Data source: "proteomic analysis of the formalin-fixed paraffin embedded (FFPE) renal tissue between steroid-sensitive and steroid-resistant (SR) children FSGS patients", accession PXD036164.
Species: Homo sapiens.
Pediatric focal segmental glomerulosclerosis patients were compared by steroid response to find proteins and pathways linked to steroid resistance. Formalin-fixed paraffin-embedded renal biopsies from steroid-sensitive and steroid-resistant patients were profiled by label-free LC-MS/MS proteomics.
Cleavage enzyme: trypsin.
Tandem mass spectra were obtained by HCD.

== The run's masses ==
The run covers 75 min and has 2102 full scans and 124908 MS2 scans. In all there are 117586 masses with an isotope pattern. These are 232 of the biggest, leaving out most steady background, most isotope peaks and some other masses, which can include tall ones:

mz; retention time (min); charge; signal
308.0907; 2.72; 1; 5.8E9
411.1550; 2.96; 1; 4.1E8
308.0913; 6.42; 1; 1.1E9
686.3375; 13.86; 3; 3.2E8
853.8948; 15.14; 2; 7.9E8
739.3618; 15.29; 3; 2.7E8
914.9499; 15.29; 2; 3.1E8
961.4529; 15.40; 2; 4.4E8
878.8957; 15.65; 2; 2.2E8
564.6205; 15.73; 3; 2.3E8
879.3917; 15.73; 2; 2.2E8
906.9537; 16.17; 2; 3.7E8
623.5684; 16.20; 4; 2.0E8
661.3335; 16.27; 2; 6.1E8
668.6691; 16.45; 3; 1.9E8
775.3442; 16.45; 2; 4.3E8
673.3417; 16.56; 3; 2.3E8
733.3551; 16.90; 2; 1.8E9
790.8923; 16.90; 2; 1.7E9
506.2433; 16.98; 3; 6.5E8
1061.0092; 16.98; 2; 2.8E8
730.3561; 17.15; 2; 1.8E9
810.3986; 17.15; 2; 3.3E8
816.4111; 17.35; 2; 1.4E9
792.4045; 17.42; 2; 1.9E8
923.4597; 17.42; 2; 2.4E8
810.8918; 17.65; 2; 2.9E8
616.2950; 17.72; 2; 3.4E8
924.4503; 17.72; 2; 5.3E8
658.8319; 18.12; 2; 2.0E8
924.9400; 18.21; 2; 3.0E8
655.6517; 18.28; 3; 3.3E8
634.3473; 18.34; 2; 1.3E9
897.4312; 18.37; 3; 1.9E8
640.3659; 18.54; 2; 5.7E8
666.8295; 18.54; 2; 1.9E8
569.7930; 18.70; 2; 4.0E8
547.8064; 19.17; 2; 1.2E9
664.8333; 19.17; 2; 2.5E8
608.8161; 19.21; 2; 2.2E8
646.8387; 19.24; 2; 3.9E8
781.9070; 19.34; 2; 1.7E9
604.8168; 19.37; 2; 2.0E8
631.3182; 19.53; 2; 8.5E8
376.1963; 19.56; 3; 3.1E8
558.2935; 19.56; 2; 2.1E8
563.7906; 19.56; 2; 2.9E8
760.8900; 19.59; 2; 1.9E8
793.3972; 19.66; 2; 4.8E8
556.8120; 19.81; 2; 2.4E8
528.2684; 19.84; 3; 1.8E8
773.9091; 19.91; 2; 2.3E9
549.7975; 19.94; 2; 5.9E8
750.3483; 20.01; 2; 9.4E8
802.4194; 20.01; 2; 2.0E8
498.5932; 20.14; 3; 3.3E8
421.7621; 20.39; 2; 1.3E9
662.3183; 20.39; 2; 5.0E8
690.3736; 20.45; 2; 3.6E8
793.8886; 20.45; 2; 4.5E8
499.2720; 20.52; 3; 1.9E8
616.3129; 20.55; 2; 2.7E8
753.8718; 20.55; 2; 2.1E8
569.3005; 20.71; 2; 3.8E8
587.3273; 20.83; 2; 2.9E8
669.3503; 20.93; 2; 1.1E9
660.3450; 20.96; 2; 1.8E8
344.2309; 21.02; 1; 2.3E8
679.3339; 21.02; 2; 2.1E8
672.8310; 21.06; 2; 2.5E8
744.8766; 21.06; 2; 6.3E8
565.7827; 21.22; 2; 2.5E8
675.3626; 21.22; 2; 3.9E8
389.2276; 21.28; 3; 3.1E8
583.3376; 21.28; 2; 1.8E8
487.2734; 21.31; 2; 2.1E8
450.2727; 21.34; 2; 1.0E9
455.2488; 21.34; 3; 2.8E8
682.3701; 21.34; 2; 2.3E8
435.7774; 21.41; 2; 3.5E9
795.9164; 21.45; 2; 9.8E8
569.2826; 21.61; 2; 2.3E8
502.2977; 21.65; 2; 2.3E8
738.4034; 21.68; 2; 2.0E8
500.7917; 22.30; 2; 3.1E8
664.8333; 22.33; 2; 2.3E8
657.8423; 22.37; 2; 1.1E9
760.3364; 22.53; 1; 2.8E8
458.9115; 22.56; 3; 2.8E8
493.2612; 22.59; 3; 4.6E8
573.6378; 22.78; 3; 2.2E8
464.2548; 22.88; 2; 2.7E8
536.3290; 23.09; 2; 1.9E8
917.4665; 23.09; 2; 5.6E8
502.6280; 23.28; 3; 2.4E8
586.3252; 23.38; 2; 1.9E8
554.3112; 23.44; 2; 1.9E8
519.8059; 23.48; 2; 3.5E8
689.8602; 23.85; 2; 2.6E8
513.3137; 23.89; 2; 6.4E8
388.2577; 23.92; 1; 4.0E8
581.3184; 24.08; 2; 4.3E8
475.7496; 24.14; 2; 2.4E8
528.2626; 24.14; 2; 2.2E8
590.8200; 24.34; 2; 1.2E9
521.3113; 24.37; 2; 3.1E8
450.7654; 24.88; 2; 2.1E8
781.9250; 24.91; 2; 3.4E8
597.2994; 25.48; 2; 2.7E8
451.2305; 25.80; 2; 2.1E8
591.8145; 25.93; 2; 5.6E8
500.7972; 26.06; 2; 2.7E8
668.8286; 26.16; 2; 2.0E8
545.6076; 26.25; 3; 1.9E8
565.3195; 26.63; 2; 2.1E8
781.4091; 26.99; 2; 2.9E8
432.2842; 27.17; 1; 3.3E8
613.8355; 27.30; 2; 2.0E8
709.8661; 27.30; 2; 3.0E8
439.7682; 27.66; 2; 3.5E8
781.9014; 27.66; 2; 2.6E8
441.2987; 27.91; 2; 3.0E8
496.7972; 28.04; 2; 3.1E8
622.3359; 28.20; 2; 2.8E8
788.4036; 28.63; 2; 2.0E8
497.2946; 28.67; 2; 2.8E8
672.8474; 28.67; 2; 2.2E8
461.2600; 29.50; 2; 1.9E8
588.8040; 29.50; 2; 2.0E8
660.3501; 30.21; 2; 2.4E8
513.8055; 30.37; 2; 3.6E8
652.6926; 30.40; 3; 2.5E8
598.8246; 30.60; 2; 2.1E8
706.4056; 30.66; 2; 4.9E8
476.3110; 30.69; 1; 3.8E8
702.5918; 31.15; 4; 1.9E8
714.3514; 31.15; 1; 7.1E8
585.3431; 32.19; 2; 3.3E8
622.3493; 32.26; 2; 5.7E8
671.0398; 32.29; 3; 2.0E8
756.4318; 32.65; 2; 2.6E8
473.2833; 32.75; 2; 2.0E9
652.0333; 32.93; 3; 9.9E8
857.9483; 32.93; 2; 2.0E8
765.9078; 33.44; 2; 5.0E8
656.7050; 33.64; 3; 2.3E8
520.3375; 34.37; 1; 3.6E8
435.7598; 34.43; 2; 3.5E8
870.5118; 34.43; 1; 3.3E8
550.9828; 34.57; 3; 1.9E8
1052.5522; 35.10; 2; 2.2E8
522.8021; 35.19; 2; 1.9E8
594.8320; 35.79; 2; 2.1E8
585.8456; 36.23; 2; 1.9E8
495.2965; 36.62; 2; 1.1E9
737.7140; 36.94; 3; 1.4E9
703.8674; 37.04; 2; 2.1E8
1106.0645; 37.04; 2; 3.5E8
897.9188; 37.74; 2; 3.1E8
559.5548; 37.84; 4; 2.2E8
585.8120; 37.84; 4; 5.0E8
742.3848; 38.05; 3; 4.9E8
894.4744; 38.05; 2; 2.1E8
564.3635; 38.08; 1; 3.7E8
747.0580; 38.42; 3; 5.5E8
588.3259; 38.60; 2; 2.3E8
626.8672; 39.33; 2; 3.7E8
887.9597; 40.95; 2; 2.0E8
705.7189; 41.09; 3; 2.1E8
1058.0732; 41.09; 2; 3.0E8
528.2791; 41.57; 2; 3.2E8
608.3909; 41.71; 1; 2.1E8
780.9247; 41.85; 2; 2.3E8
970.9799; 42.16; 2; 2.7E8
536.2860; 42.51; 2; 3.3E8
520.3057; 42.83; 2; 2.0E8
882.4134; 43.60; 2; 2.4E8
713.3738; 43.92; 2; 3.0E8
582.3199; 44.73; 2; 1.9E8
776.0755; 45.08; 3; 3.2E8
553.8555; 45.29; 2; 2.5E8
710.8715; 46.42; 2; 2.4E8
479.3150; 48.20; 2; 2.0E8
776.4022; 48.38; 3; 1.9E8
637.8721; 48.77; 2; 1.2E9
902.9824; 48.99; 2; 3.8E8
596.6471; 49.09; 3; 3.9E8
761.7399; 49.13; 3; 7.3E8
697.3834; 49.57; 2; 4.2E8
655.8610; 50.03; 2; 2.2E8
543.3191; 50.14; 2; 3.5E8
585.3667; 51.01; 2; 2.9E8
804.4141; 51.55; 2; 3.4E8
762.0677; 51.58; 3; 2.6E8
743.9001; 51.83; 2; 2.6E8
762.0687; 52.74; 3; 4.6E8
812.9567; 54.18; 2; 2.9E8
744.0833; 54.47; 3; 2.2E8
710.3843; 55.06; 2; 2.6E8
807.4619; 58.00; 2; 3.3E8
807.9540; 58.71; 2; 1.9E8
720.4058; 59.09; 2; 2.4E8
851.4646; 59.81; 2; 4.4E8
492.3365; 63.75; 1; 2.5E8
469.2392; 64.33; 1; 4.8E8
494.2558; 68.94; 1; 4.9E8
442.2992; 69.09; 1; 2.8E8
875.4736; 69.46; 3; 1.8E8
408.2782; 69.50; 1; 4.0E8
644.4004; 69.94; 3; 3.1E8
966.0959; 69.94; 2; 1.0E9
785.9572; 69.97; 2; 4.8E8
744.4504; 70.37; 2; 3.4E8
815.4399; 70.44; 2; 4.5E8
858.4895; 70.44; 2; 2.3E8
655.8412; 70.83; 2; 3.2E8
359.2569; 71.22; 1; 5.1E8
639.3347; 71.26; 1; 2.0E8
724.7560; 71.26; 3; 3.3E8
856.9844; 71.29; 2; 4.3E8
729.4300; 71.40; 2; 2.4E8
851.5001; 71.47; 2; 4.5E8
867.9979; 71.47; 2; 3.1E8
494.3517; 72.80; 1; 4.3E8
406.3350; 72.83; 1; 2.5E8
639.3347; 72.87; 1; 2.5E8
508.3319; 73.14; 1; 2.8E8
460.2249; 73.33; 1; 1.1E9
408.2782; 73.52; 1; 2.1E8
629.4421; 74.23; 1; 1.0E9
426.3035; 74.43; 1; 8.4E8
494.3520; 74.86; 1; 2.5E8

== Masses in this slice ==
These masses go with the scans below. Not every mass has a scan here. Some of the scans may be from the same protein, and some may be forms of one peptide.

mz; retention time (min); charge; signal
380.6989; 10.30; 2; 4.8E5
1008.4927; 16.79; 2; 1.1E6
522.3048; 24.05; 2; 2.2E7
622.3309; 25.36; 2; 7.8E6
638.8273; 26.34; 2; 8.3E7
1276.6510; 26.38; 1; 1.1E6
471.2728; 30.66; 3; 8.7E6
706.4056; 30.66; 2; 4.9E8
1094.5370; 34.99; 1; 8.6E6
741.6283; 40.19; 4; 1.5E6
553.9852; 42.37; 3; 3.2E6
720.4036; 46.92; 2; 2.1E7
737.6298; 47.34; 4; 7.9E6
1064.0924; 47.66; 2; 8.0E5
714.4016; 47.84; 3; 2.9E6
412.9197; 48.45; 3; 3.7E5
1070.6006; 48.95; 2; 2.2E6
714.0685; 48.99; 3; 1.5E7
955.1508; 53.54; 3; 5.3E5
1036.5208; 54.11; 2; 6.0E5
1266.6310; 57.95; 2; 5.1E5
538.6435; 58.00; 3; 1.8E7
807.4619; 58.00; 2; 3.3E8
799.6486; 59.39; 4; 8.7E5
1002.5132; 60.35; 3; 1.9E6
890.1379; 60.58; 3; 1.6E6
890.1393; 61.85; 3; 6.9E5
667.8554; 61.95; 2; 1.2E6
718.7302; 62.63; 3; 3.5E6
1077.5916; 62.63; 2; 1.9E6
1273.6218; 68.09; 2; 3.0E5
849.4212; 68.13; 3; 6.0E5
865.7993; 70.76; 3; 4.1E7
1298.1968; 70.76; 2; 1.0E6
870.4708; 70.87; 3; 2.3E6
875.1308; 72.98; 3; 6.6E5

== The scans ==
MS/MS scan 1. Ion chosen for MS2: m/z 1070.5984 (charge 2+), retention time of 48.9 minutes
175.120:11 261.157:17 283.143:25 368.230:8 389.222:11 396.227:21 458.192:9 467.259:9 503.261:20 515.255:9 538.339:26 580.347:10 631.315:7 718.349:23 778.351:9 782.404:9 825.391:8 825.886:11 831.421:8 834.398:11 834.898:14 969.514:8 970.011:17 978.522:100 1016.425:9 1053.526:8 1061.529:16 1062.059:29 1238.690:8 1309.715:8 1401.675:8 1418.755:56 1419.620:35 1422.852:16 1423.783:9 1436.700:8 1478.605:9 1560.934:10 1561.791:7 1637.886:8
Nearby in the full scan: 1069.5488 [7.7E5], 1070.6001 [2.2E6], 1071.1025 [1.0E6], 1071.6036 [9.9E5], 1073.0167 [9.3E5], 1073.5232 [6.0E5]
Explained peaks:
  261.157 y(3)+
  283.143 int PGQ
  389.222 y(4)+
  396.227 int LPGQ
  467.259 b(5)+
  503.261 y(5)+
  538.339 int PGQLK[Methyl]
  580.347 b(6)+
  631.315 y(6)+
  718.349 y(7)+
  831.421 y(8)+
  969.514 y(18)-H2O++
  970.011 y(18)-NH3++
  978.522 y(18)++
  1062.059 prec-NH3++
  1401.675 y(13)-NH3+
  1418.755 y(13)+
  1422.852 b(13)+
Rank 1: ALPGQLK[Methyl]PFETLLSQNQGGK
Confidence in the match: 90%
Competing matches: -
Source protein: Glutathione S-transferase P (GSTP1, P09211)

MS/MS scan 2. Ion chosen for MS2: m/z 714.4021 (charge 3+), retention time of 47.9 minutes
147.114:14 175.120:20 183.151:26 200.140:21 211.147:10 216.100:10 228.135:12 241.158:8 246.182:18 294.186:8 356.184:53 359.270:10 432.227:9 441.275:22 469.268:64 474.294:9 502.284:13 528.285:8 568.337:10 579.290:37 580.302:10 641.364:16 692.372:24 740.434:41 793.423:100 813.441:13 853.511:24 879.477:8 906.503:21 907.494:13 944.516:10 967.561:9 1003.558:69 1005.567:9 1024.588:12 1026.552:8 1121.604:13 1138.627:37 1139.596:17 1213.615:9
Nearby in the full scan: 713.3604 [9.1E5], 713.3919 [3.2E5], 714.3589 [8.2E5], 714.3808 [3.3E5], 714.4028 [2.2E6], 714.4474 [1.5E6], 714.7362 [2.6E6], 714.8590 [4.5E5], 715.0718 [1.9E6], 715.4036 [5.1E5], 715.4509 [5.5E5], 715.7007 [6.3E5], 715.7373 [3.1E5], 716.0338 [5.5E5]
Explained peaks:
  175.120 y(1)+
  183.151 int PI-CO
  200.140 int IN-CO
  211.147 int PI
  228.135 int IN
  502.284 y(8)++
  528.285 b(5)+
  579.290 y(4)+
  641.364 b(6)+
  692.372 y(5)+
  740.434 b(7)+
  793.423 y(6)+
  853.511 b(8)+
  906.503 y(7)+
  967.561 b(9)+
  1003.558 y(8)+
  1024.588 b(10)+
  1121.604 b(11)-NH3+
  1138.627 b(11)+
Rank 1: AENGK[Dimethyl]LVINGNPITIFQER
Confidence in the match: 80%
Competing matches: -
Source protein: Glyceraldehyde-3-phosphate dehydrogenase (GAPDH, P04406), if the peptide is right

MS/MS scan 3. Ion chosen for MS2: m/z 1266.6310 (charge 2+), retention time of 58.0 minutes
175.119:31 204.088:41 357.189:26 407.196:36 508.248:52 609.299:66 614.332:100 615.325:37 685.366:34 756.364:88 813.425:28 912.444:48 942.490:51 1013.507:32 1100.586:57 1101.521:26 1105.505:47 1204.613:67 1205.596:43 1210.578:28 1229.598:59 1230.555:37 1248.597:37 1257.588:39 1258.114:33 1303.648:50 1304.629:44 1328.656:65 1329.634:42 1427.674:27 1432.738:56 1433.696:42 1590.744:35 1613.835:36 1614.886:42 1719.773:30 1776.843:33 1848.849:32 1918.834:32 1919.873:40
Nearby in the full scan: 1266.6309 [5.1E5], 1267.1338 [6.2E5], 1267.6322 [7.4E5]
Explained peaks:
  407.196 y(3)+
  508.248 y(4)+
  609.299 y(5)+
  614.332 b(5)+
  685.366 b(6)+
  756.364 y(6)+
  813.425 b(8)+
  912.444 y(8)+
  1013.507 y(9)+
  1204.613 b(11)+
  1258.114 prec-NH3++
  1303.648 b(12)+
  1328.656 y(12)+
  1432.738 b(13)+
  1590.744 y(14)+
Rank 1: IK[Methyl]WGDAGAEYVVESTGVFTTMEK
Confidence in the match: 65%
Competing matches: IKWGD[Methyl]AGAEYVVESTGVFTTMEK (20%)
Positional isomers that this scan does not fully resolve.
Source protein: Glyceraldehyde-3-phosphate dehydrogenase (GAPDH, P04406)

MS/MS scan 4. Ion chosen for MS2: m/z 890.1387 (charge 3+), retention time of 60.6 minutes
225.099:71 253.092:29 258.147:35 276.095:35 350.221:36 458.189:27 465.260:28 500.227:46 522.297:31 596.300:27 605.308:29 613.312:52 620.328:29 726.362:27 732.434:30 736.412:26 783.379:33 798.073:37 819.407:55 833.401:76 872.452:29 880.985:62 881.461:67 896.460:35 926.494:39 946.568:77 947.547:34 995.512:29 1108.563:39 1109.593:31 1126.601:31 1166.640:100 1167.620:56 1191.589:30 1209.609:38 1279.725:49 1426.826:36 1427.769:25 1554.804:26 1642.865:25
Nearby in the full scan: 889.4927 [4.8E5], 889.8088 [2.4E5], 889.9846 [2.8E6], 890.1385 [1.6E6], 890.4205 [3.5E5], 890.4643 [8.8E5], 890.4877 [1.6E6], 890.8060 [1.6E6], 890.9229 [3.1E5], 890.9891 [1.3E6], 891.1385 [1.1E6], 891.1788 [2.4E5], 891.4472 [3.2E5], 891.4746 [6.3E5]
Explained peaks:
  258.147 y(2)-NH3+
  350.221 b(3)+
  726.362 b(6)+
  732.434 y(7)+
  783.379 b(7)+
  819.407 y(22)+++
  896.460 b(8)+
  926.494 y(8)+
  995.512 b(9)+
  1109.593 y(10)-NH3+
  1126.601 y(10)+
Rank 1: VIHDNFGIVEGLM[Oxidation]TTVH[Carbamidomethyl]AITATQK
Confidence in the match: 40%
Competing matches: -
Source protein: Glyceraldehyde-3-phosphate dehydrogenase (GAPDH, P04406), if the peptide is right

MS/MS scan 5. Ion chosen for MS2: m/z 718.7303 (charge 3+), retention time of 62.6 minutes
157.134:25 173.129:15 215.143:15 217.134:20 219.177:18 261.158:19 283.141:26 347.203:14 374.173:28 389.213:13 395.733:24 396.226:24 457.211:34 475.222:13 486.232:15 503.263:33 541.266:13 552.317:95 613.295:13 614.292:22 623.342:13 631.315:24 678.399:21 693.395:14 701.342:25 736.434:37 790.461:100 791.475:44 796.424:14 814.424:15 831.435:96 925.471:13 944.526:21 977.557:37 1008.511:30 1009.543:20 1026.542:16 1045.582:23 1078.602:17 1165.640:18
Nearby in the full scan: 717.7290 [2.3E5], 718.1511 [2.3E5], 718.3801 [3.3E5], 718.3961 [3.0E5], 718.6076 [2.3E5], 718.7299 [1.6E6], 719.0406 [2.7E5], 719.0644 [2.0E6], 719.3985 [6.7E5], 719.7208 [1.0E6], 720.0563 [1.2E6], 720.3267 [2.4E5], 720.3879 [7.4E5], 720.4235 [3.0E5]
Explained peaks:
  157.134 a(2)+
  261.158 y(3)+
  283.141 int PGQ
  374.173 int PFE
  389.213 y(4)+
  396.226 int LPGQ
  475.222 int PFET
  486.232 y(5)-NH3+
  503.263 y(5)+
  552.317 int PGQLK[Formyl]
  614.292 y(6)-NH3+
  631.315 y(6)+
  701.342 y(13)-NH3++
  736.434 b(7)+
  814.424 y(8)-NH3+
  831.435 y(8)+
  944.526 y(9)+
  1045.582 y(10)+
Rank 1: ALPGQLK[Formyl]PFETLLSQNQGGK
Confidence in the match: 25%
Competing matches: [Formyl]-ALPGQLKPFETLLSQNQGGK (15%)
Positional isomers that this scan does not fully resolve.
Source protein: Glutathione S-transferase P (GSTP1, P09211), if the peptide is right

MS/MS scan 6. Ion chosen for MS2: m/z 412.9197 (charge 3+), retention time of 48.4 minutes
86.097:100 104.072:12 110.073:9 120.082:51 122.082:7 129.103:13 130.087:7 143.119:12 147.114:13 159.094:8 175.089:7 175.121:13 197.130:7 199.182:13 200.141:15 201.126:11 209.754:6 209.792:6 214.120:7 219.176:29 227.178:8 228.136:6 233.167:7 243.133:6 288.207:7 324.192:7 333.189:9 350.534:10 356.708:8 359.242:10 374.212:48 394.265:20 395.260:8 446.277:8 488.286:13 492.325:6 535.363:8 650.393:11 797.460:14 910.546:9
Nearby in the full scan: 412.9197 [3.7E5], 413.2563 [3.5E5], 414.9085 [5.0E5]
Explained peaks:
  86.097 L/I immonium
  120.082 F immonium
  129.103 y(1)-H2O+
  130.087 y(1)-NH3+
  147.114 y(1)+
  214.120 b(2)+
  535.363 y(4)+
  650.393 y(5)+
  797.460 y(6)+
  910.546 y(7)+
Rank 1: VNILFDFVK[Methyl]K
Confidence in the match: 85%
Competing matches: -
Source protein: Eukaryotic translation initiation factor 5 (EIF5, P55010)

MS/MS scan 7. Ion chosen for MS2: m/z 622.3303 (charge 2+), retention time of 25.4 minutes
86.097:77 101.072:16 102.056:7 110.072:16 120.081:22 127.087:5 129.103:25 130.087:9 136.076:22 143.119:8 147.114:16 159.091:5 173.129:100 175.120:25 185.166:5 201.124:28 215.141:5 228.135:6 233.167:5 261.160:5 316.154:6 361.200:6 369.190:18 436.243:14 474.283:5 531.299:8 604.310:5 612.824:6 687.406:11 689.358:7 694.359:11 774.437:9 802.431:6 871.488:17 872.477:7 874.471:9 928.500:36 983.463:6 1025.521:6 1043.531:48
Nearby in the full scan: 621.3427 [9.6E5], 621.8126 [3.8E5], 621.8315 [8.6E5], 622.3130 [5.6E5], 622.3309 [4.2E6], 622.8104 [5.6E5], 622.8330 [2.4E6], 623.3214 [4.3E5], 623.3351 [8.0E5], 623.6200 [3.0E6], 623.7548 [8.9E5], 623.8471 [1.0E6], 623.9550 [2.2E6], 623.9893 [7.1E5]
Explained peaks:
  86.097 L/I immonium
  159.091 W immonium
  173.129 a(2)+
  175.120 y(1)+
  201.124 b(2)+
  316.154 b(3)+
  361.200 y(2)+
  436.243 y(7)++
  474.283 y(3)+
  687.406 y(5)+
  774.437 y(6)+
  871.488 y(7)+
  928.500 y(8)+
  1025.521 y(9)-H2O+
  1043.531 y(9)+
Rank 1: TVDGPSGK[Formyl]LWR
Confidence in the match: 90%
Competing matches: -
Source protein: Glyceraldehyde-3-phosphate dehydrogenase (GAPDH, P04406)

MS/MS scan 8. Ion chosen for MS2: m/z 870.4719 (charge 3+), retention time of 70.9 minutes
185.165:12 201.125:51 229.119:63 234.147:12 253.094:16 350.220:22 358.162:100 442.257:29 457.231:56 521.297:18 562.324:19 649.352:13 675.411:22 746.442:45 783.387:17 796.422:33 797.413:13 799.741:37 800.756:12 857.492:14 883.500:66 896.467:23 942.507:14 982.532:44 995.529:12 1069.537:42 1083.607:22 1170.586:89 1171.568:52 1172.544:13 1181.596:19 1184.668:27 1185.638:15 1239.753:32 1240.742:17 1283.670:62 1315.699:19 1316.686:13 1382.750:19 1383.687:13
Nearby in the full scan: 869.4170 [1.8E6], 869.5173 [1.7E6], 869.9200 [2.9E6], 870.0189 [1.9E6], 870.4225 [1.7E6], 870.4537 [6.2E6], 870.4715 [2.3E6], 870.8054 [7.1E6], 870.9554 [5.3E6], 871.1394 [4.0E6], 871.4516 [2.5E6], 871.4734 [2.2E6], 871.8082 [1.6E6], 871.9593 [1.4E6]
Explained peaks: none
Rank 1: none found

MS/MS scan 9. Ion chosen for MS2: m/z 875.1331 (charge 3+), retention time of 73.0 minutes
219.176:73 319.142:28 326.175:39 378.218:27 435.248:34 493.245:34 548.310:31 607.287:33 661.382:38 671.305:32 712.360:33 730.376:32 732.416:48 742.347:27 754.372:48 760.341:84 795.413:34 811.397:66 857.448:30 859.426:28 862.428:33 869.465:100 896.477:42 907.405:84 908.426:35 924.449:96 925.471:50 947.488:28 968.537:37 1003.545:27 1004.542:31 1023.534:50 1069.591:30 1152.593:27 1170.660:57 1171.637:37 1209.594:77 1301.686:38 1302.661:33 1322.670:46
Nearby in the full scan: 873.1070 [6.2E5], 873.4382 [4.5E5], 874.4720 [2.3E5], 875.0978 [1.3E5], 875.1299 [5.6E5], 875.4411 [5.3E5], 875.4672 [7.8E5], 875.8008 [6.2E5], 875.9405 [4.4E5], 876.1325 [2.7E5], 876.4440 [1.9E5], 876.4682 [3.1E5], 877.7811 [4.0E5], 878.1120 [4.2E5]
Explained peaks:
  319.142 int NFG
  378.218 b(3)+
  435.248 y(8)++
  493.245 b(4)+
  548.310 y(5)+
  607.287 b(5)+
  661.382 y(6)+
  732.416 y(7)+
  924.449 b(8)+
  968.537 y(9)+
  1023.534 b(9)+
  1069.591 y(10)+
  1170.660 y(11)+
  1209.594 b(11)+
  1301.686 y(12)+
  1322.670 b(12)+
Rank 1: [Formyl]-VIHDNFGIVEGLMTTVHAITATQK
Confidence in the match: 70%
Competing matches: -
Source protein: Glyceraldehyde-3-phosphate dehydrogenase (GAPDH, P04406), if the peptide is right

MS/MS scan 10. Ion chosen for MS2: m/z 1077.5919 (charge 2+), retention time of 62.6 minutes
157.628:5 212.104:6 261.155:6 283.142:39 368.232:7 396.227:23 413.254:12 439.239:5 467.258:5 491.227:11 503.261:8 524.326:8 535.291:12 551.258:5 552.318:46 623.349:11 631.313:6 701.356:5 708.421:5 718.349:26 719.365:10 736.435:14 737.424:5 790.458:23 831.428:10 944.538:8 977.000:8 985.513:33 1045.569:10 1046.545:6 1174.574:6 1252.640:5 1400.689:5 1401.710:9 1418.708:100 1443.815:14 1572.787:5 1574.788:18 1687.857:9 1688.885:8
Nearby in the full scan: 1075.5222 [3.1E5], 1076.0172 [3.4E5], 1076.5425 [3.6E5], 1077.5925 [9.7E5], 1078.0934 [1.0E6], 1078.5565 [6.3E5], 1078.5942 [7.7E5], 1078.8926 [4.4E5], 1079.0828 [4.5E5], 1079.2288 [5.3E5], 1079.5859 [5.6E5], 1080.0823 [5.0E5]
Compared with scan 1, this peptide measures about 13.99 Da heavier. Shared peaks include scan 1's b(5)+, y(3)+, y(5)+, y(6)+, y(7)+ and y(8)+. Moved by the same mass, divided by the ion's charge: that scan's y(18)++ to 985.513.
Explained peaks:
  261.155 y(3)+
  467.258 b(5)+
  503.261 y(5)+
  631.313 y(6)+
  701.356 y(13)-NH3++
  718.349 y(7)+
  736.435 b(7)+
  831.428 y(8)+
  977.000 y(18)-NH3++
  985.513 y(18)++
  1045.569 y(10)+
  1401.710 y(13)-NH3+
  1418.708 y(13)+
  1574.788 y(14)+
Rank 1: ALPGQLK[Formyl]PFETLLSQNQGGK
Confidence in the match: 90%
Competing matches: -
Source protein: Glutathione S-transferase P (GSTP1, P09211)

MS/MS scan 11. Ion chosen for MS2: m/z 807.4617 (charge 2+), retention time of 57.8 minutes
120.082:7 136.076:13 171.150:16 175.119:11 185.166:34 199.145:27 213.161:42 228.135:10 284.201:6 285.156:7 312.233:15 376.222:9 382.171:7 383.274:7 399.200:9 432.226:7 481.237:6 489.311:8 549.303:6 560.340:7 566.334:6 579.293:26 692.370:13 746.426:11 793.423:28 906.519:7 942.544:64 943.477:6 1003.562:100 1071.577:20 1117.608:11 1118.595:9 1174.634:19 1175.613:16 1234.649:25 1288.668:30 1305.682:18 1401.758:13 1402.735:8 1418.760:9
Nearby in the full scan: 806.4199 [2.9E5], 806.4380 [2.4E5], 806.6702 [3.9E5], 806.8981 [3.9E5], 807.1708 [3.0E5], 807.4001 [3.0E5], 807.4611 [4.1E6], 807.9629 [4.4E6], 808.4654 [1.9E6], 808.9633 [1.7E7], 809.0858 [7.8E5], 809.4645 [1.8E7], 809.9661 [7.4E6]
Explained peaks:
  120.082 F immonium
  175.119 y(1)+
  185.166 a(2)+
  213.161 b(2)+
  228.135 int IN
  285.156 int ING
  399.200 int INGN
  432.226 y(3)+
  579.293 y(4)+
  692.370 y(5)+
  793.423 y(6)+
  906.519 y(7)+
  1003.562 y(8)+
  1117.608 y(9)+
  1174.634 y(10)+
  1288.668 y(11)+
  1401.758 y(12)+
Rank 1: LVINGNPITIFQER
Confidence in the match: 99%
Competing matches: -
Source protein: Glyceraldehyde-3-phosphate dehydrogenase (GAPDH, P04406)

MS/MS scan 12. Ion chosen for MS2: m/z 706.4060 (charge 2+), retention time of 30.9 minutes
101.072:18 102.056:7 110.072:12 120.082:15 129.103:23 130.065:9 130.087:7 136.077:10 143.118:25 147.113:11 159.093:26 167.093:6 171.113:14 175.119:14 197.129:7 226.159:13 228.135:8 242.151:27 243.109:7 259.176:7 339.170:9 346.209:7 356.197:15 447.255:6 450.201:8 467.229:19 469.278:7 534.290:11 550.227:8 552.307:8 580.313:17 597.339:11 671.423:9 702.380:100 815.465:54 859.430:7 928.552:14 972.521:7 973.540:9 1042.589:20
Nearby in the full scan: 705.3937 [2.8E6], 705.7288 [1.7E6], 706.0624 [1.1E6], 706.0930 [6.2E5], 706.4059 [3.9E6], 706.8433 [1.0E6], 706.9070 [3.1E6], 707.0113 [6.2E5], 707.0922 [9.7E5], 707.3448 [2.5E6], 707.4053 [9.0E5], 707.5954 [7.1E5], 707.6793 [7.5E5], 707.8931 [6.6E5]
Explained peaks:
  101.072 a(2)+
  129.103 y(1)-H2O+
  130.087 y(1)-NH3+
  147.113 y(1)+
  228.135 int NI
  242.151 b(3)+
  243.109 int QN
  346.209 y(4)+
  356.197 int LQN
  447.255 y(5)+
  467.229 b(5)-NH3+
  469.278 int LQNI
  534.290 y(6)+
  580.313 b(6)-NH3+
  597.339 b(6)+
  702.380 y(8)+
  815.465 y(9)+
  928.552 y(10)+
  1042.589 y(11)+
Rank 1: GALQNIIPASTGAAK
Confidence in the match: 99%
Competing matches: -
Source protein: Glyceraldehyde-3-phosphate dehydrogenase (GAPDH, P04406)

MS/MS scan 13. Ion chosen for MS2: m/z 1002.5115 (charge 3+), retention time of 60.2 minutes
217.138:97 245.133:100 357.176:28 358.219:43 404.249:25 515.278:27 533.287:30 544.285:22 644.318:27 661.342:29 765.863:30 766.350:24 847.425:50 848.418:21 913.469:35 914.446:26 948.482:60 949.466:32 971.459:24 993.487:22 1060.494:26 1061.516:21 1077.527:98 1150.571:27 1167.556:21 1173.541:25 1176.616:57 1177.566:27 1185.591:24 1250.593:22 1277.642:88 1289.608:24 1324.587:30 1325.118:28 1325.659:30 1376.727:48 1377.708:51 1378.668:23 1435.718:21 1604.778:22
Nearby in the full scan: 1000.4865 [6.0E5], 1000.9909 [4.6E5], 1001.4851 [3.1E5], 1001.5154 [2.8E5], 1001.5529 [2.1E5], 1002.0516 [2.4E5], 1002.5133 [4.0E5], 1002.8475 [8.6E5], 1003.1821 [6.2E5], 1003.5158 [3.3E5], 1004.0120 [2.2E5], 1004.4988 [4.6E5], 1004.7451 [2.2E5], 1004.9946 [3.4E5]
Explained peaks:
  217.138 a(2)+
  245.133 b(2)+
  358.219 b(3)+
  404.249 y(4)+
  515.278 y(5)-H2O+
  533.287 y(5)+
  544.285 b(5)+
  644.318 y(6)-NH3+
  661.342 y(6)+
  765.863 b(13)++
  847.425 y(7)+
  948.482 y(8)+
  1060.494 y(9)-NH3+
  1077.527 y(9)+
  1277.642 y(11)+
  1376.727 y(12)+
Rank 1: MLLADQGQSWK[Methyl]EEVVTVETWQEGSLK
Confidence in the match: 20%
Competing matches: MLLADQGQSWKE[Methyl]EVVTVETWQEGSLK (5%); MLLADQGQSWKEE[Methyl]VVTVETWQEGSLK (5%)
Positional isomers that this scan does not fully resolve.
Source protein: Glutathione S-transferase P (GSTP1, P09211), if the peptide is right

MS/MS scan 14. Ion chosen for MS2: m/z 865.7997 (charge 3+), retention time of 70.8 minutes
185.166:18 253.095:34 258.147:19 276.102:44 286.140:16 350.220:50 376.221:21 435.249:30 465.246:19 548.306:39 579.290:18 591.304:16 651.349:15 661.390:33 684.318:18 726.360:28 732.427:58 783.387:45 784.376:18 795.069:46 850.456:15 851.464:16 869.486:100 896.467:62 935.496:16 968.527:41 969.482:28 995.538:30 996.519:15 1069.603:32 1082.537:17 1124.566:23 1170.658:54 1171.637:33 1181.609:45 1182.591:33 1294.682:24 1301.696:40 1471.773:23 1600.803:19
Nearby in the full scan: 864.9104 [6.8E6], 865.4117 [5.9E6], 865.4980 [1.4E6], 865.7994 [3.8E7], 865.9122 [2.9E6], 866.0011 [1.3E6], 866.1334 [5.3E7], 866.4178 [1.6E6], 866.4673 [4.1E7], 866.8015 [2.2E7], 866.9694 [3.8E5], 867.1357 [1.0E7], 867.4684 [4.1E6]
Explained peaks:
  185.166 a(2)+
  253.095 int HD
  258.147 y(2)-NH3+
  286.140 int VEG
  350.220 b(3)+
  376.221 y(3)+
  435.249 y(8)++
  465.246 b(4)+
  548.306 y(5)+
  579.290 b(5)+
  591.304 b(11)++
  651.349 y(12)++
  661.390 y(6)+
  726.360 b(6)+
  732.427 y(7)+
  783.387 b(7)+
  850.456 y(16)++
  869.486 y(8)+
  896.467 b(8)+
  995.538 b(9)+
  1069.603 y(10)+
  1124.566 b(10)+
  1170.658 y(11)+
  1181.609 b(11)+
  1294.682 b(12)+
  1301.696 y(12)+
Rank 1: VIHDNFGIVEGLMTTVHAITATQK
Confidence in the match: 99%
Competing matches: -
Source protein: Glyceraldehyde-3-phosphate dehydrogenase (GAPDH, P04406)

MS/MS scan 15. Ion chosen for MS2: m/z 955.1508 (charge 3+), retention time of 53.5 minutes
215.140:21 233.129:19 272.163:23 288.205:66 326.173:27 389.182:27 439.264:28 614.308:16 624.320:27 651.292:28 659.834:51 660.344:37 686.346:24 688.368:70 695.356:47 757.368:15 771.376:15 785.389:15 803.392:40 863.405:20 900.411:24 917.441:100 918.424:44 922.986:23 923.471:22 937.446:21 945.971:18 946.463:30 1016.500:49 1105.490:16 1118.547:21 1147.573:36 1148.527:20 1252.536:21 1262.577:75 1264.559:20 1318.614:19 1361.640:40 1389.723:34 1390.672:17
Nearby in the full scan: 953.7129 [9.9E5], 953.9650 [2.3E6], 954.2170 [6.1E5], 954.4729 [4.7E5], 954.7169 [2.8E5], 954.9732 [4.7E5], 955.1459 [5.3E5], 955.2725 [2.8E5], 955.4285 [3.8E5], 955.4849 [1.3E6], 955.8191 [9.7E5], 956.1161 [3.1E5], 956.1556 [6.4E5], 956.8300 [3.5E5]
Explained peaks:
  215.140 b(2)+
  272.163 b(3)+
  288.205 y(2)+
  614.308 y(5)-NH3+
  624.320 b(11)++
  659.834 b(12)++
  686.346 b(13)-H2O++
  688.368 y(6)+
  695.356 b(13)++
  785.389 y(7)-H2O+
  803.392 y(7)+
  900.411 y(8)-NH3+
  917.441 y(8)+
  937.446 y(17)++
  1016.500 y(9)+
  1262.577 y(11)+
  1361.640 y(12)+
  1389.723 b(13)+
Rank 1: TLGLYGK[Methyl]DQQEAALVDMVNDGVEDLR
Confidence in the match: 55%
Competing matches: TLGLYGKD[Methyl]QQEAALVDMVNDGVEDLR (15%); TLGLYGKDQQE[Methyl]AALVDMVNDGVEDLR (15%)
Positional isomers that this scan does not fully resolve.
Source protein: Glutathione S-transferase P (GSTP1, P09211)

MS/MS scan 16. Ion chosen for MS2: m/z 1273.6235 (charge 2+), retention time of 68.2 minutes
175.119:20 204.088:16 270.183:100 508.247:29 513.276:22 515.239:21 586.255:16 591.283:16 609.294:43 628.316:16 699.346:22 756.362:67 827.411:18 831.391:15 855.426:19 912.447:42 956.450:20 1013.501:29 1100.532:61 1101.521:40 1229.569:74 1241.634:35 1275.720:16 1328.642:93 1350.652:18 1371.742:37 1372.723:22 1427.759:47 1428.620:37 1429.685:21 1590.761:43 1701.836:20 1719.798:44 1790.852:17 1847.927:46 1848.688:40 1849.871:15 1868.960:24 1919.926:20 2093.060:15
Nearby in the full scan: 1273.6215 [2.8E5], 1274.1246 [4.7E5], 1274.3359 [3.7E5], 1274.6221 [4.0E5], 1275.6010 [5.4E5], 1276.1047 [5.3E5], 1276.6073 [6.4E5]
Explained peaks:
  270.183 b(2)+
  508.247 y(4)+
  513.276 b(4)+
  591.283 y(5)-H2O+
  609.294 y(5)+
  628.316 b(5)+
  699.346 b(6)+
  756.362 b(7)+
  827.411 b(8)+
  855.426 y(7)+
  912.447 y(8)+
  956.450 b(9)+
  1013.501 y(9)+
  1100.532 y(10)+
  1101.521 b(10)-H2O+
  1229.569 y(11)+
  1328.642 y(12)+
  1429.685 b(13)-NH3+
  1590.761 y(14)+
  1701.836 y(15)-H2O+
  1719.798 y(15)+
  1790.852 b(17)+
  1919.926 b(18)-H2O+
Rank 1: IK[Formyl]WGDAGAEYVVESTGVFTTMEK
Confidence in the match: 90%
Competing matches: -
Source protein: Glyceraldehyde-3-phosphate dehydrogenase (GAPDH, P04406)

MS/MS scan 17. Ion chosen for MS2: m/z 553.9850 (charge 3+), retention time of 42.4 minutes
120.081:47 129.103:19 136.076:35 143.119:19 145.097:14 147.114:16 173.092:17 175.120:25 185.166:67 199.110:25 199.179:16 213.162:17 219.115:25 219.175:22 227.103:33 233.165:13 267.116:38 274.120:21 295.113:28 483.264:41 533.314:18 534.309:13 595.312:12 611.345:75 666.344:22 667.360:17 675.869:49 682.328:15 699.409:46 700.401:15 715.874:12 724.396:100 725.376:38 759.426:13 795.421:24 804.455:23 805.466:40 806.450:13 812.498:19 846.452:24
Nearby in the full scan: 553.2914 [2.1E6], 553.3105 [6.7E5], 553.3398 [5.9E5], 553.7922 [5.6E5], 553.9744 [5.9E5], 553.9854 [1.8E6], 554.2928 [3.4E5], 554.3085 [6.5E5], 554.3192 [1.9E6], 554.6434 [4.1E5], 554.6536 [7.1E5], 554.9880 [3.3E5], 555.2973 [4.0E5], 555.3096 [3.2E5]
Explained peaks:
  120.081 F immonium
  175.120 y(1)+
  185.166 a(2)+
  213.162 b(2)+
  483.264 y(13)+++
  611.345 y(11)++
  667.360 y(12)-NH3++
  675.869 y(12)++
  682.328 y(6)+
  715.874 y(13)-NH3++
  724.396 y(13)++
  795.421 y(7)+
Rank 1: VIPELNGK[Methyl]LTGMAFR
Confidence in the match: 35%
Competing matches: -
Source protein: Glyceraldehyde-3-phosphate dehydrogenase (GAPDH, P04406), if the peptide is right

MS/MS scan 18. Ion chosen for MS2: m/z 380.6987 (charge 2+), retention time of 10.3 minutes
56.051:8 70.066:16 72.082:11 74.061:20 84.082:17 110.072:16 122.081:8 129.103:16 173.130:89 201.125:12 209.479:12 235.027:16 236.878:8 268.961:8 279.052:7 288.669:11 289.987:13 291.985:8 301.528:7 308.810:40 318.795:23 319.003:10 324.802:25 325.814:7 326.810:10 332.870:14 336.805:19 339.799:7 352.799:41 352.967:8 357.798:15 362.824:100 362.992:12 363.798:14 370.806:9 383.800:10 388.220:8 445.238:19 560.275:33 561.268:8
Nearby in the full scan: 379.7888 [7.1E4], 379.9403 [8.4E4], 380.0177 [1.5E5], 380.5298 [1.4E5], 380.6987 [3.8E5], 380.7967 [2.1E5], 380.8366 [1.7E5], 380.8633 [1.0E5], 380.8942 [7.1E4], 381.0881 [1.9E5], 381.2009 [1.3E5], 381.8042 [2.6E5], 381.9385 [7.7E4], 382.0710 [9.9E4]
Against scan 7, the neutral mass is about 483.26 Da lighter. Shared peaks include that scan's b(2)+. Moved by the same mass: scan 7's y(7)+ to 388.220 (y(4)+ here), y(8)+ to 445.238 (y(5)+ here), y(9)+ to 560.275 (y(6)+ here).
Explained peaks:
  70.066 P immonium
  72.082 V immonium
  74.061 a(1)+
  84.082 K-NH3 immonium
  129.103 y(1)-H2O+
  173.130 a(2)+
  201.125 b(2)+
  388.220 y(4)+
  445.238 y(5)+
  560.275 y(6)+
Rank 1: TVDGPSGK
Confidence in the match: 90%
Competing matches: -
Source protein: Glyceraldehyde-3-phosphate dehydrogenase (GAPDH, P04406)

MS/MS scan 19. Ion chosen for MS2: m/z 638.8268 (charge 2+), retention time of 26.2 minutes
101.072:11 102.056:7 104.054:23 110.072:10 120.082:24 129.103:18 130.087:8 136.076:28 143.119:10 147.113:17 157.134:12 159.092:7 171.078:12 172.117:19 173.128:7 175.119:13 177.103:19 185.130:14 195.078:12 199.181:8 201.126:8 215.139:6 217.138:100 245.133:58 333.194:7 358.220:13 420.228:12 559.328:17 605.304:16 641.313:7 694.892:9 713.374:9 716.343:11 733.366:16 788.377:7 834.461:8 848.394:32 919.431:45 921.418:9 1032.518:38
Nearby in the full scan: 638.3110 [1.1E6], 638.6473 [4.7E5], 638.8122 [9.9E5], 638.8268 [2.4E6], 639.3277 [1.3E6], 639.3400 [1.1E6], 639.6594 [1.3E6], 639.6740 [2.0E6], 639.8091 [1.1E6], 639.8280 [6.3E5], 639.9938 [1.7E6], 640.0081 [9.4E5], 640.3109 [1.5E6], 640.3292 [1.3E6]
Explained peaks:
  101.072 Q immonium
  104.054 M immonium
  129.103 y(1)-H2O+
  130.087 y(1)-NH3+
  147.113 y(1)+
  157.134 int LA-CO
  159.092 W immonium
  185.130 int LA
  217.138 a(2)+
  245.133 b(2)+
  333.194 y(2)+
  358.220 b(3)+
  420.228 y(3)+
  605.304 y(5)+
  716.343 y(6)-NH3+
  733.366 y(6)+
  848.394 y(7)+
  919.431 y(8)+
  1032.518 y(9)+
Rank 1: MLLADQGQSWK
Confidence in the match: 99%
Competing matches: -
Source protein: Glutathione S-transferase P (GSTP1, P09211)

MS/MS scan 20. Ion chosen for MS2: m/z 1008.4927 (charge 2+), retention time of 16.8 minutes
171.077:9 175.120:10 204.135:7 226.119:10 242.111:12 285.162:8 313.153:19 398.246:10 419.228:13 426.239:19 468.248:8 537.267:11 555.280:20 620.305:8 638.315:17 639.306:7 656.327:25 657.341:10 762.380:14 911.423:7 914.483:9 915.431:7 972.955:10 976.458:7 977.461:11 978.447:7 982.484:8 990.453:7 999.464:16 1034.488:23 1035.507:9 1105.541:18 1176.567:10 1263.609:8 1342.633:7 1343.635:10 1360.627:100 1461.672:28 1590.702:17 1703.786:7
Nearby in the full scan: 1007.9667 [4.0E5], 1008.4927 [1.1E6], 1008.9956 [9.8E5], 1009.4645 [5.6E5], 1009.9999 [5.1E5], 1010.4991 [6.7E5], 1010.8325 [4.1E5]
Explained peaks:
  204.135 y(2)+
  226.119 int PGA
  242.111 b(3)+
  313.153 b(4)+
  419.228 y(4)+
  426.239 b(5)+
  468.248 int PGALE
  537.267 b(6)-H2O+
  555.280 b(6)+
  638.315 b(7)-H2O+
  656.327 b(7)+
  762.380 y(8)+
  977.461 y(10)+
  982.484 b(11)+
  999.464 prec-H2O++
  1034.488 y(11)+
  1105.541 y(12)+
  1176.567 y(13)+
  1263.609 y(14)+
  1342.633 y(15)-H2O+
  1343.635 y(15)-NH3+
  1360.627 y(15)+
  1461.672 y(16)+
  1703.786 y(18)+
Rank 1: SPGALETPSAAGSQGNTASQGK
Confidence in the match: 99%
Competing matches: -
Source protein: PALM2-AKAP2 fusion protein (PALM2AKAP2, Q9Y2D5)

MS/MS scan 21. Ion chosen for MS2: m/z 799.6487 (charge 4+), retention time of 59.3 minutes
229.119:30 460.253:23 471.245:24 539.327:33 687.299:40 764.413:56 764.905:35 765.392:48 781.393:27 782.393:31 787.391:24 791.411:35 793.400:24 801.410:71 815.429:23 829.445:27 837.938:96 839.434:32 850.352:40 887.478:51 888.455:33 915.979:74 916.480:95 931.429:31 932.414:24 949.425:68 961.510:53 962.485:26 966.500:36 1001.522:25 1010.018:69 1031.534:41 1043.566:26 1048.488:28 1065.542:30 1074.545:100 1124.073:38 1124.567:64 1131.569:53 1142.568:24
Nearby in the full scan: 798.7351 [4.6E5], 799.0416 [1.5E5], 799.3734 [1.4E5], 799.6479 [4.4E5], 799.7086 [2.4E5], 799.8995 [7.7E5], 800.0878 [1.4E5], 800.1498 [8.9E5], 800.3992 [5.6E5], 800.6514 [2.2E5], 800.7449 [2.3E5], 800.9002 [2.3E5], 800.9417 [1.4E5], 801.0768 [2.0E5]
Explained peaks:
  460.253 y(5)+
  764.413 y(15)++
  837.938 y(16)++
  850.352 b(8)+
  887.478 y(17)++
  915.979 y(18)++
  916.480 y(18)++ isotope
  966.500 y(19)++
  1001.522 y(20)-NH3++
  1010.018 y(20)++
  1048.488 b(10)+
  1065.542 y(21)-H2O++
  1074.545 y(21)++
  1124.073 y(22)++
  1124.567 y(22)++ isotope
Rank 1: WGDAGAEYVVESTGVFTTME[Methyl]K[Methyl]AGAHLQGGAK
Confidence in the match: 30%
Competing matches: -
Source protein: Glyceraldehyde-3-phosphate dehydrogenase (GAPDH, P04406), if the peptide is right

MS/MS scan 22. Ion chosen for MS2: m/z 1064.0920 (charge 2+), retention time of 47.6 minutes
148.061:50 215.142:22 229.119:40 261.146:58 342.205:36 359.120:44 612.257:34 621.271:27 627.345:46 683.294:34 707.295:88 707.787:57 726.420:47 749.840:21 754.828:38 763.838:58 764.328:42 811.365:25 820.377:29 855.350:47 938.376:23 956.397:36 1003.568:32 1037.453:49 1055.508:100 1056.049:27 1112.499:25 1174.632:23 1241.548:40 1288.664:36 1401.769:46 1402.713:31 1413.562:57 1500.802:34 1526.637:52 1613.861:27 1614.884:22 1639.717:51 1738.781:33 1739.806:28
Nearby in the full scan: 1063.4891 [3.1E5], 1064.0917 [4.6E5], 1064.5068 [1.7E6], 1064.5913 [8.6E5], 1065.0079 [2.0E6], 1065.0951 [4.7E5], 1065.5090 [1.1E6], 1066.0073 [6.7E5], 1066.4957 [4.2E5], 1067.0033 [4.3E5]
Explained peaks:
  627.345 b(6)+
  726.420 b(7)+
  1003.568 y(8)+
  1174.632 y(10)+
  1288.664 y(11)+
  1401.769 y(12)+
  1500.802 y(13)+
Rank 1: AENGK[Methyl]LVINGNPITIFQER
Confidence in the match: 30%
Competing matches: AE[Methyl]NGKLVINGNPITIFQER (10%)
Positional isomers that this scan does not fully resolve.
Source protein: Glyceraldehyde-3-phosphate dehydrogenase (GAPDH, P04406), if the peptide is right

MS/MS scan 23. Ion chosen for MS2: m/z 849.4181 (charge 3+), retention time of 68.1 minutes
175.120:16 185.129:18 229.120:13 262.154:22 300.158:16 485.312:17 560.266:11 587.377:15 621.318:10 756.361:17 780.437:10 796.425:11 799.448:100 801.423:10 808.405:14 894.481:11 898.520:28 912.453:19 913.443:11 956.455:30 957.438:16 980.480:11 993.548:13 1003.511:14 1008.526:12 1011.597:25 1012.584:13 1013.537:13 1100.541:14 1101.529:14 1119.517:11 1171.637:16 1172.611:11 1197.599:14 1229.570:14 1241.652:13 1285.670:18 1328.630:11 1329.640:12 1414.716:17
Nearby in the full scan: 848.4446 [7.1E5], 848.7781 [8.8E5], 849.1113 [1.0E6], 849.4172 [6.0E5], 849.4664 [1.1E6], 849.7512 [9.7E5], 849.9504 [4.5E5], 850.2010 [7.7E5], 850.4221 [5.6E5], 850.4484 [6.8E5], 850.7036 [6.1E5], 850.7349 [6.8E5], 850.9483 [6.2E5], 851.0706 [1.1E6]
Explained peaks:
  560.266 b(10)++
  756.361 b(7)+
  912.453 y(8)+
  956.455 b(9)+
  1100.541 y(10)+
  1119.517 b(10)+
  1229.570 y(11)+
  1328.630 y(12)+
  1329.640 y(12)+ isotope
Rank 1: [Formyl]-IKWGDAGAEYVVESTGVFTTMEK
Confidence in the match: 25%
Competing matches: IK[Formyl]WGDAGAEYVVESTGVFTTMEK (5%)
Positional isomers that this scan does not fully resolve.
Source protein: Glyceraldehyde-3-phosphate dehydrogenase (GAPDH, P04406), if the peptide is right

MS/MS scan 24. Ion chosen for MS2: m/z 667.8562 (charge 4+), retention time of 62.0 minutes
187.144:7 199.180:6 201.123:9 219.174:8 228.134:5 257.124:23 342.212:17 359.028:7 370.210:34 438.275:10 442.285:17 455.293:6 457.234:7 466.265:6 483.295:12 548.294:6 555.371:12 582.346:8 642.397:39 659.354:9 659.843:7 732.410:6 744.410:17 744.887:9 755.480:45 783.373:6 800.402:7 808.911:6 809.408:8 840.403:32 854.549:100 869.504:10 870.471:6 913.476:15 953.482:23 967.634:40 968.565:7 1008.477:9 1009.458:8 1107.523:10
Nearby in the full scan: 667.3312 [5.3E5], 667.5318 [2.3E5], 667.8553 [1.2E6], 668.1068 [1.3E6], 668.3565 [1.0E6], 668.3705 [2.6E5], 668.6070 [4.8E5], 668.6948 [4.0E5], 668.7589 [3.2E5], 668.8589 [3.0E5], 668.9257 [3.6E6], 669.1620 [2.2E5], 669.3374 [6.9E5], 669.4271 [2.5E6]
Explained peaks:
  548.294 y(5)+
  659.354 y(12)++
  744.410 y(14)++
  783.373 b(6)+
  800.402 b(14)++
  808.911 y(15)++
  809.408 y(15)++ isotope
  840.403 b(7)+
  953.482 b(8)+
  968.565 y(9)+
Rank 1: VIH[Carbamidomethyl]DNFGIVEGLM[Oxidation]TTVHAITATQK
Confidence in the match: 25%
Competing matches: [Carbamidomethyl]-VIHDNFGIVEGLM[Oxidation]TTVHAITATQK (5%)
Positional isomers that this scan does not fully resolve.
Source protein: Glyceraldehyde-3-phosphate dehydrogenase (GAPDH, P04406), if the peptide is right

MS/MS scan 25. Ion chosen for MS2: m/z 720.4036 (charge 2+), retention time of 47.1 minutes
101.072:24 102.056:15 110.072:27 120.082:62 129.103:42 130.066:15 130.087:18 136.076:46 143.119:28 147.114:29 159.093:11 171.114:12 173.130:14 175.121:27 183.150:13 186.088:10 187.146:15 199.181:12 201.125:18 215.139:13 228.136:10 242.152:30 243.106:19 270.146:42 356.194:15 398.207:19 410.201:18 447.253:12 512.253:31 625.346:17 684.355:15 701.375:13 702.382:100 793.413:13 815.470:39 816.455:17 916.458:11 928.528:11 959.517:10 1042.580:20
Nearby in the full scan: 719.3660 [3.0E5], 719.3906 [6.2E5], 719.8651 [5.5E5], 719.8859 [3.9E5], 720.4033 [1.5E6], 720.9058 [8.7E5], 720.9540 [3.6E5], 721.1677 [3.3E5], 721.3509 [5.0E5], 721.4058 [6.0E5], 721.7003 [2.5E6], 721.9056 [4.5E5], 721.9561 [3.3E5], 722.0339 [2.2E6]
Relative to scan 12, the neutral mass is about 28.00 Da heavier. The peaks in common include that scan's y(1)+, y(5)+, y(8)+, y(9)+ and y(11)+. Shifted by that mass: scan 12's b(3)+ to 270.146, b(6)+ to 625.346.
Explained peaks:
  101.072 Q immonium
  129.103 y(1)-H2O+
  130.087 y(1)-NH3+
  147.114 y(1)+
  201.125 y(2)-NH3+
  228.136 int NI
  242.152 a(3)+
  270.146 b(3)+
  356.194 int LQN
  398.207 b(4)+
  447.253 y(5)+
  512.253 b(5)+
  625.346 b(6)+
  684.355 y(8)-H2O+
  702.382 y(8)+
  815.470 y(9)+
  928.528 y(10)+
  1042.580 y(11)+
Rank 1: [Formyl]-GALQNIIPASTGAAK
Confidence in the match: 85%
Competing matches: -
Source protein: Glyceraldehyde-3-phosphate dehydrogenase (GAPDH, P04406)

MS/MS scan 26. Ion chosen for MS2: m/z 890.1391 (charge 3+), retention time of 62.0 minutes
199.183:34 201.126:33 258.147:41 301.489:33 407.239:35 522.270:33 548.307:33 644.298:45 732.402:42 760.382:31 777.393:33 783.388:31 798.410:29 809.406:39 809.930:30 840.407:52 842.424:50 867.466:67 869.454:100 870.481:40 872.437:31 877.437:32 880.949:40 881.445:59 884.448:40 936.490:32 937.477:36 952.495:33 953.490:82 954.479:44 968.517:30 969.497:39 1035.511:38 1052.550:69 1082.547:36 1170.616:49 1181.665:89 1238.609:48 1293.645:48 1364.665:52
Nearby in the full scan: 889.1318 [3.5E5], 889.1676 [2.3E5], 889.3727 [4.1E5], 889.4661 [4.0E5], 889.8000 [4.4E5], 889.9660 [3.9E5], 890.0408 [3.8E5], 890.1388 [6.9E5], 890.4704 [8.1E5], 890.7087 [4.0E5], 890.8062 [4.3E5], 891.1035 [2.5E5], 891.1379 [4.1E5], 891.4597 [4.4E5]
Explained peaks:
  258.147 y(2)-NH3+
  407.239 b(3)+
  522.270 b(4)+
  548.307 y(5)+
  783.388 b(6)+
  840.407 b(7)+
  842.424 b(15)-NH3++
  884.448 prec-NH3+++
  953.490 b(8)+
  1035.511 b(9)-NH3+
  1052.550 b(9)+
  1238.609 b(11)+
Rank 1: [Carbamidomethyl]-VIHDNFGIVEGLM[Oxidation]TTVHAITATQK
Confidence in the match: 20%
Competing matches: VIH[Carbamidomethyl]DNFGIVEGLM[Oxidation]TTVHAITATQK (15%)
Positional isomers that this scan does not fully resolve.
Source protein: Glyceraldehyde-3-phosphate dehydrogenase (GAPDH, P04406), if the peptide is right

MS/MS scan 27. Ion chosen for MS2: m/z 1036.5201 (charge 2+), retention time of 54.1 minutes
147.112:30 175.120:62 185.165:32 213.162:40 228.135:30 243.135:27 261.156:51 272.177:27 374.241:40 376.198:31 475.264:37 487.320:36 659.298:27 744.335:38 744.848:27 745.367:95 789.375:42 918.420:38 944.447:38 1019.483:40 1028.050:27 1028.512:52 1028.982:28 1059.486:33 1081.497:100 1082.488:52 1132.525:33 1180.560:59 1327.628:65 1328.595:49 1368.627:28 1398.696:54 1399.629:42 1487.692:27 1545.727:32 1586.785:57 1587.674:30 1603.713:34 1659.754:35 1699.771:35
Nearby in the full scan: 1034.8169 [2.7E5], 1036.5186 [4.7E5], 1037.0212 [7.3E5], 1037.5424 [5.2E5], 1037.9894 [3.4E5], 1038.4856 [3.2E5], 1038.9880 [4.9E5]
Explained peaks:
  175.120 y(1)+
  185.165 a(2)+
  213.162 b(2)+
  376.198 y(4)+
  475.264 y(5)+
  789.375 y(8)+
  918.420 y(9)+
  1081.497 y(10)+
  1180.560 y(11)+
  1327.628 y(12)+
  1545.727 y(14)+
  1659.754 y(16)+
Rank 1: VLAEGGFAFVYEAQDVGSGR
Confidence in the match: 99%
Competing matches: -
Source protein: Cyclin-G-associated kinase (GAK, O14976)

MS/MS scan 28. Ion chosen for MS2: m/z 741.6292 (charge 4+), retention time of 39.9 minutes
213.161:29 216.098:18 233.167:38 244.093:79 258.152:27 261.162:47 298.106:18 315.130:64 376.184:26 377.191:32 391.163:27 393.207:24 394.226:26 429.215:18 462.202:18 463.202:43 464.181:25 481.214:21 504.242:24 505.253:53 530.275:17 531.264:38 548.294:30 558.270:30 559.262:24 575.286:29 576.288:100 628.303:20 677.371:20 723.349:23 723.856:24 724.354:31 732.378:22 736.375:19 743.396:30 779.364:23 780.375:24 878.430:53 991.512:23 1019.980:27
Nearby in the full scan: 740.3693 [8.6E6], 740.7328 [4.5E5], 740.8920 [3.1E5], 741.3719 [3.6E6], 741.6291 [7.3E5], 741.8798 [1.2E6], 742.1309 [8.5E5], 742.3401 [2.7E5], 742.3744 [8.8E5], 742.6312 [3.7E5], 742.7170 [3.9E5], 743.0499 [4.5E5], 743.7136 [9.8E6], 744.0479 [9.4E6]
Explained peaks: none
Rank 1: unassigned

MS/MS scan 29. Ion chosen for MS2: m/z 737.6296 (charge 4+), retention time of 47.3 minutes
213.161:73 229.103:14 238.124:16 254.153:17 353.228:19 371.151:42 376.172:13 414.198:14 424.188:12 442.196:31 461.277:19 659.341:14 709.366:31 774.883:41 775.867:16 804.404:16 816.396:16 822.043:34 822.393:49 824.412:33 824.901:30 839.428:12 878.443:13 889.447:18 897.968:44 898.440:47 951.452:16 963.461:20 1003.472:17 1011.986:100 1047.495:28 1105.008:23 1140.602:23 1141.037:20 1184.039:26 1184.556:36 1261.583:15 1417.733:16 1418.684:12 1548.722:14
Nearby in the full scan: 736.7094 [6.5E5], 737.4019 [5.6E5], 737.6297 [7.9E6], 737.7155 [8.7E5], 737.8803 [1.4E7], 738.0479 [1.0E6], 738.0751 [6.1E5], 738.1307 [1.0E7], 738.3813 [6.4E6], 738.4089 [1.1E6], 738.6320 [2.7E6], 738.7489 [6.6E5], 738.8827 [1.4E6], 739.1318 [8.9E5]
Explained peaks:
  213.161 b(2)+
  371.151 int PSAD
  461.277 y(4)+
  709.366 y(12)++
  774.883 y(13)++
  822.043 y(22)+++
  824.412 y(14)++
  889.447 y(15)-NH3++
  963.461 y(16)++
  1003.472 y(17)-NH3++
  1011.986 y(17)++
  1047.495 y(18)++
  1105.008 y(19)++
  1184.039 y(21)++
  1417.733 y(12)+
  1548.722 y(13)+
Rank 1: VIISAPSADAPMFVMGVNHEK[Methyl]YDNSLK
Confidence in the match: 20%
Competing matches: VIISAPSADAPMFVMGVNHE[Methyl]KYDNSLK (5%); VIISAPSADAPMFVMGVNHEKYD[Methyl]NSLK (5%)
Positional isomers that this scan does not fully resolve.
Source protein: Glyceraldehyde-3-phosphate dehydrogenase (GAPDH, P04406), if the peptide is right

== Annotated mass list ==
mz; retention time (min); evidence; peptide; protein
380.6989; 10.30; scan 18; TVDGPSGK; GAPDH
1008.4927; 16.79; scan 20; SPGALETPSAAGSQGNTASQGK; PALM2AKAP2
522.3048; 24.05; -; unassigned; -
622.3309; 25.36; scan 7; TVDGPSGK[Formyl]LWR; GAPDH
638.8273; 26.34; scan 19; MLLADQGQSWK; GSTP1
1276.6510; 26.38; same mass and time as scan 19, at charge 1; MLLADQGQSWK; GSTP1
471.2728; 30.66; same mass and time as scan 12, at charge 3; GALQNIIPASTGAAK; GAPDH
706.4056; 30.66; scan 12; GALQNIIPASTGAAK; GAPDH
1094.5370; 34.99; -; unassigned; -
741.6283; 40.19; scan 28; unassigned; -
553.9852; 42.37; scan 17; VIPELNGK[Methyl]LTGMAFR (only a guess); GAPDH, if the peptide is right
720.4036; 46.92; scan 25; [Formyl]-GALQNIIPASTGAAK; GAPDH
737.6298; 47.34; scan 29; VIISAPSADAPMFVMGVNHEK[Methyl]YDNSLK (only a guess); GAPDH, if the peptide is right
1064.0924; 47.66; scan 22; AENGK[Methyl]LVINGNPITIFQER (only a guess); GAPDH, if the peptide is right
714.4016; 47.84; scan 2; AENGK[Dimethyl]LVINGNPITIFQER (uncertain); GAPDH, if the peptide is right
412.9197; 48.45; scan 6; VNILFDFVK[Methyl]K; EIF5
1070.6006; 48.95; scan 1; ALPGQLK[Methyl]PFETLLSQNQGGK; GSTP1
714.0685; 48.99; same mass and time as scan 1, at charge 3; ALPGQLK[Methyl]PFETLLSQNQGGK; GSTP1
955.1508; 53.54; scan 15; TLGLYGK[Methyl]DQQEAALVDMVNDGVEDLR (site uncertain); GSTP1
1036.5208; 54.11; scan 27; VLAEGGFAFVYEAQDVGSGR; GAK
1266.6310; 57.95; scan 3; IK[Methyl]WGDAGAEYVVESTGVFTTMEK (site uncertain); GAPDH
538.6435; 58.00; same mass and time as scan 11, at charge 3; LVINGNPITIFQER; GAPDH
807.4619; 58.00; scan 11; LVINGNPITIFQER; GAPDH
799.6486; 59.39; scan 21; WGDAGAEYVVESTGVFTTME[Methyl]K[Methyl]AGAHLQGGAK (only a guess); GAPDH, if the peptide is right
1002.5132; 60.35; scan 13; MLLADQGQSWK[Methyl]EEVVTVETWQEGSLK (only a guess); GSTP1, if the peptide is right
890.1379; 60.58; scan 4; VIHDNFGIVEGLM[Oxidation]TTVH[Carbamidomethyl]AITATQK (only a guess); GAPDH, if the peptide is right
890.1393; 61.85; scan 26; [Carbamidomethyl]-VIHDNFGIVEGLM[Oxidation]TTVHAITATQK (only a guess); GAPDH, if the peptide is right
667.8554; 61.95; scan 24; VIH[Carbamidomethyl]DNFGIVEGLM[Oxidation]TTVHAITATQK (only a guess); GAPDH, if the peptide is right
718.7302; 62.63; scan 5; ALPGQLK[Formyl]PFETLLSQNQGGK (only a guess); GSTP1, if the peptide is right
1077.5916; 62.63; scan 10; ALPGQLK[Formyl]PFETLLSQNQGGK; GSTP1
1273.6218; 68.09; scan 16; IK[Formyl]WGDAGAEYVVESTGVFTTMEK; GAPDH
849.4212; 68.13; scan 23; [Formyl]-IKWGDAGAEYVVESTGVFTTMEK (only a guess); GAPDH, if the peptide is right
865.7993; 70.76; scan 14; VIHDNFGIVEGLMTTVHAITATQK; GAPDH
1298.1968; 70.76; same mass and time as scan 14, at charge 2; VIHDNFGIVEGLMTTVHAITATQK; GAPDH
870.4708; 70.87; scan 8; unassigned; -
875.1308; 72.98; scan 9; [Formyl]-VIHDNFGIVEGLMTTVHAITATQK (uncertain); GAPDH, if the peptide is right

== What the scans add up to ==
- Scans 1, 10, 15 and 19: 3 peptides of Glutathione S-transferase P (GSTP1, P09211). These scans cover residues 20-30, 76-101 and 122-141 of its 210 residues. Scans 5 and 13 may belong here too.
- Scans 3, 7, 11, 12, 14, 16, 18 and 25: 6 peptides of Glyceraldehyde-3-phosphate dehydrogenase (GAPDH, P04406). These scans cover residues 67-80, 85-107, 163-197 and 201-215 of its 335 residues. Scans 2, 4, 9, 17, 21, 22, 23, 24, 26 and 29 may belong here too.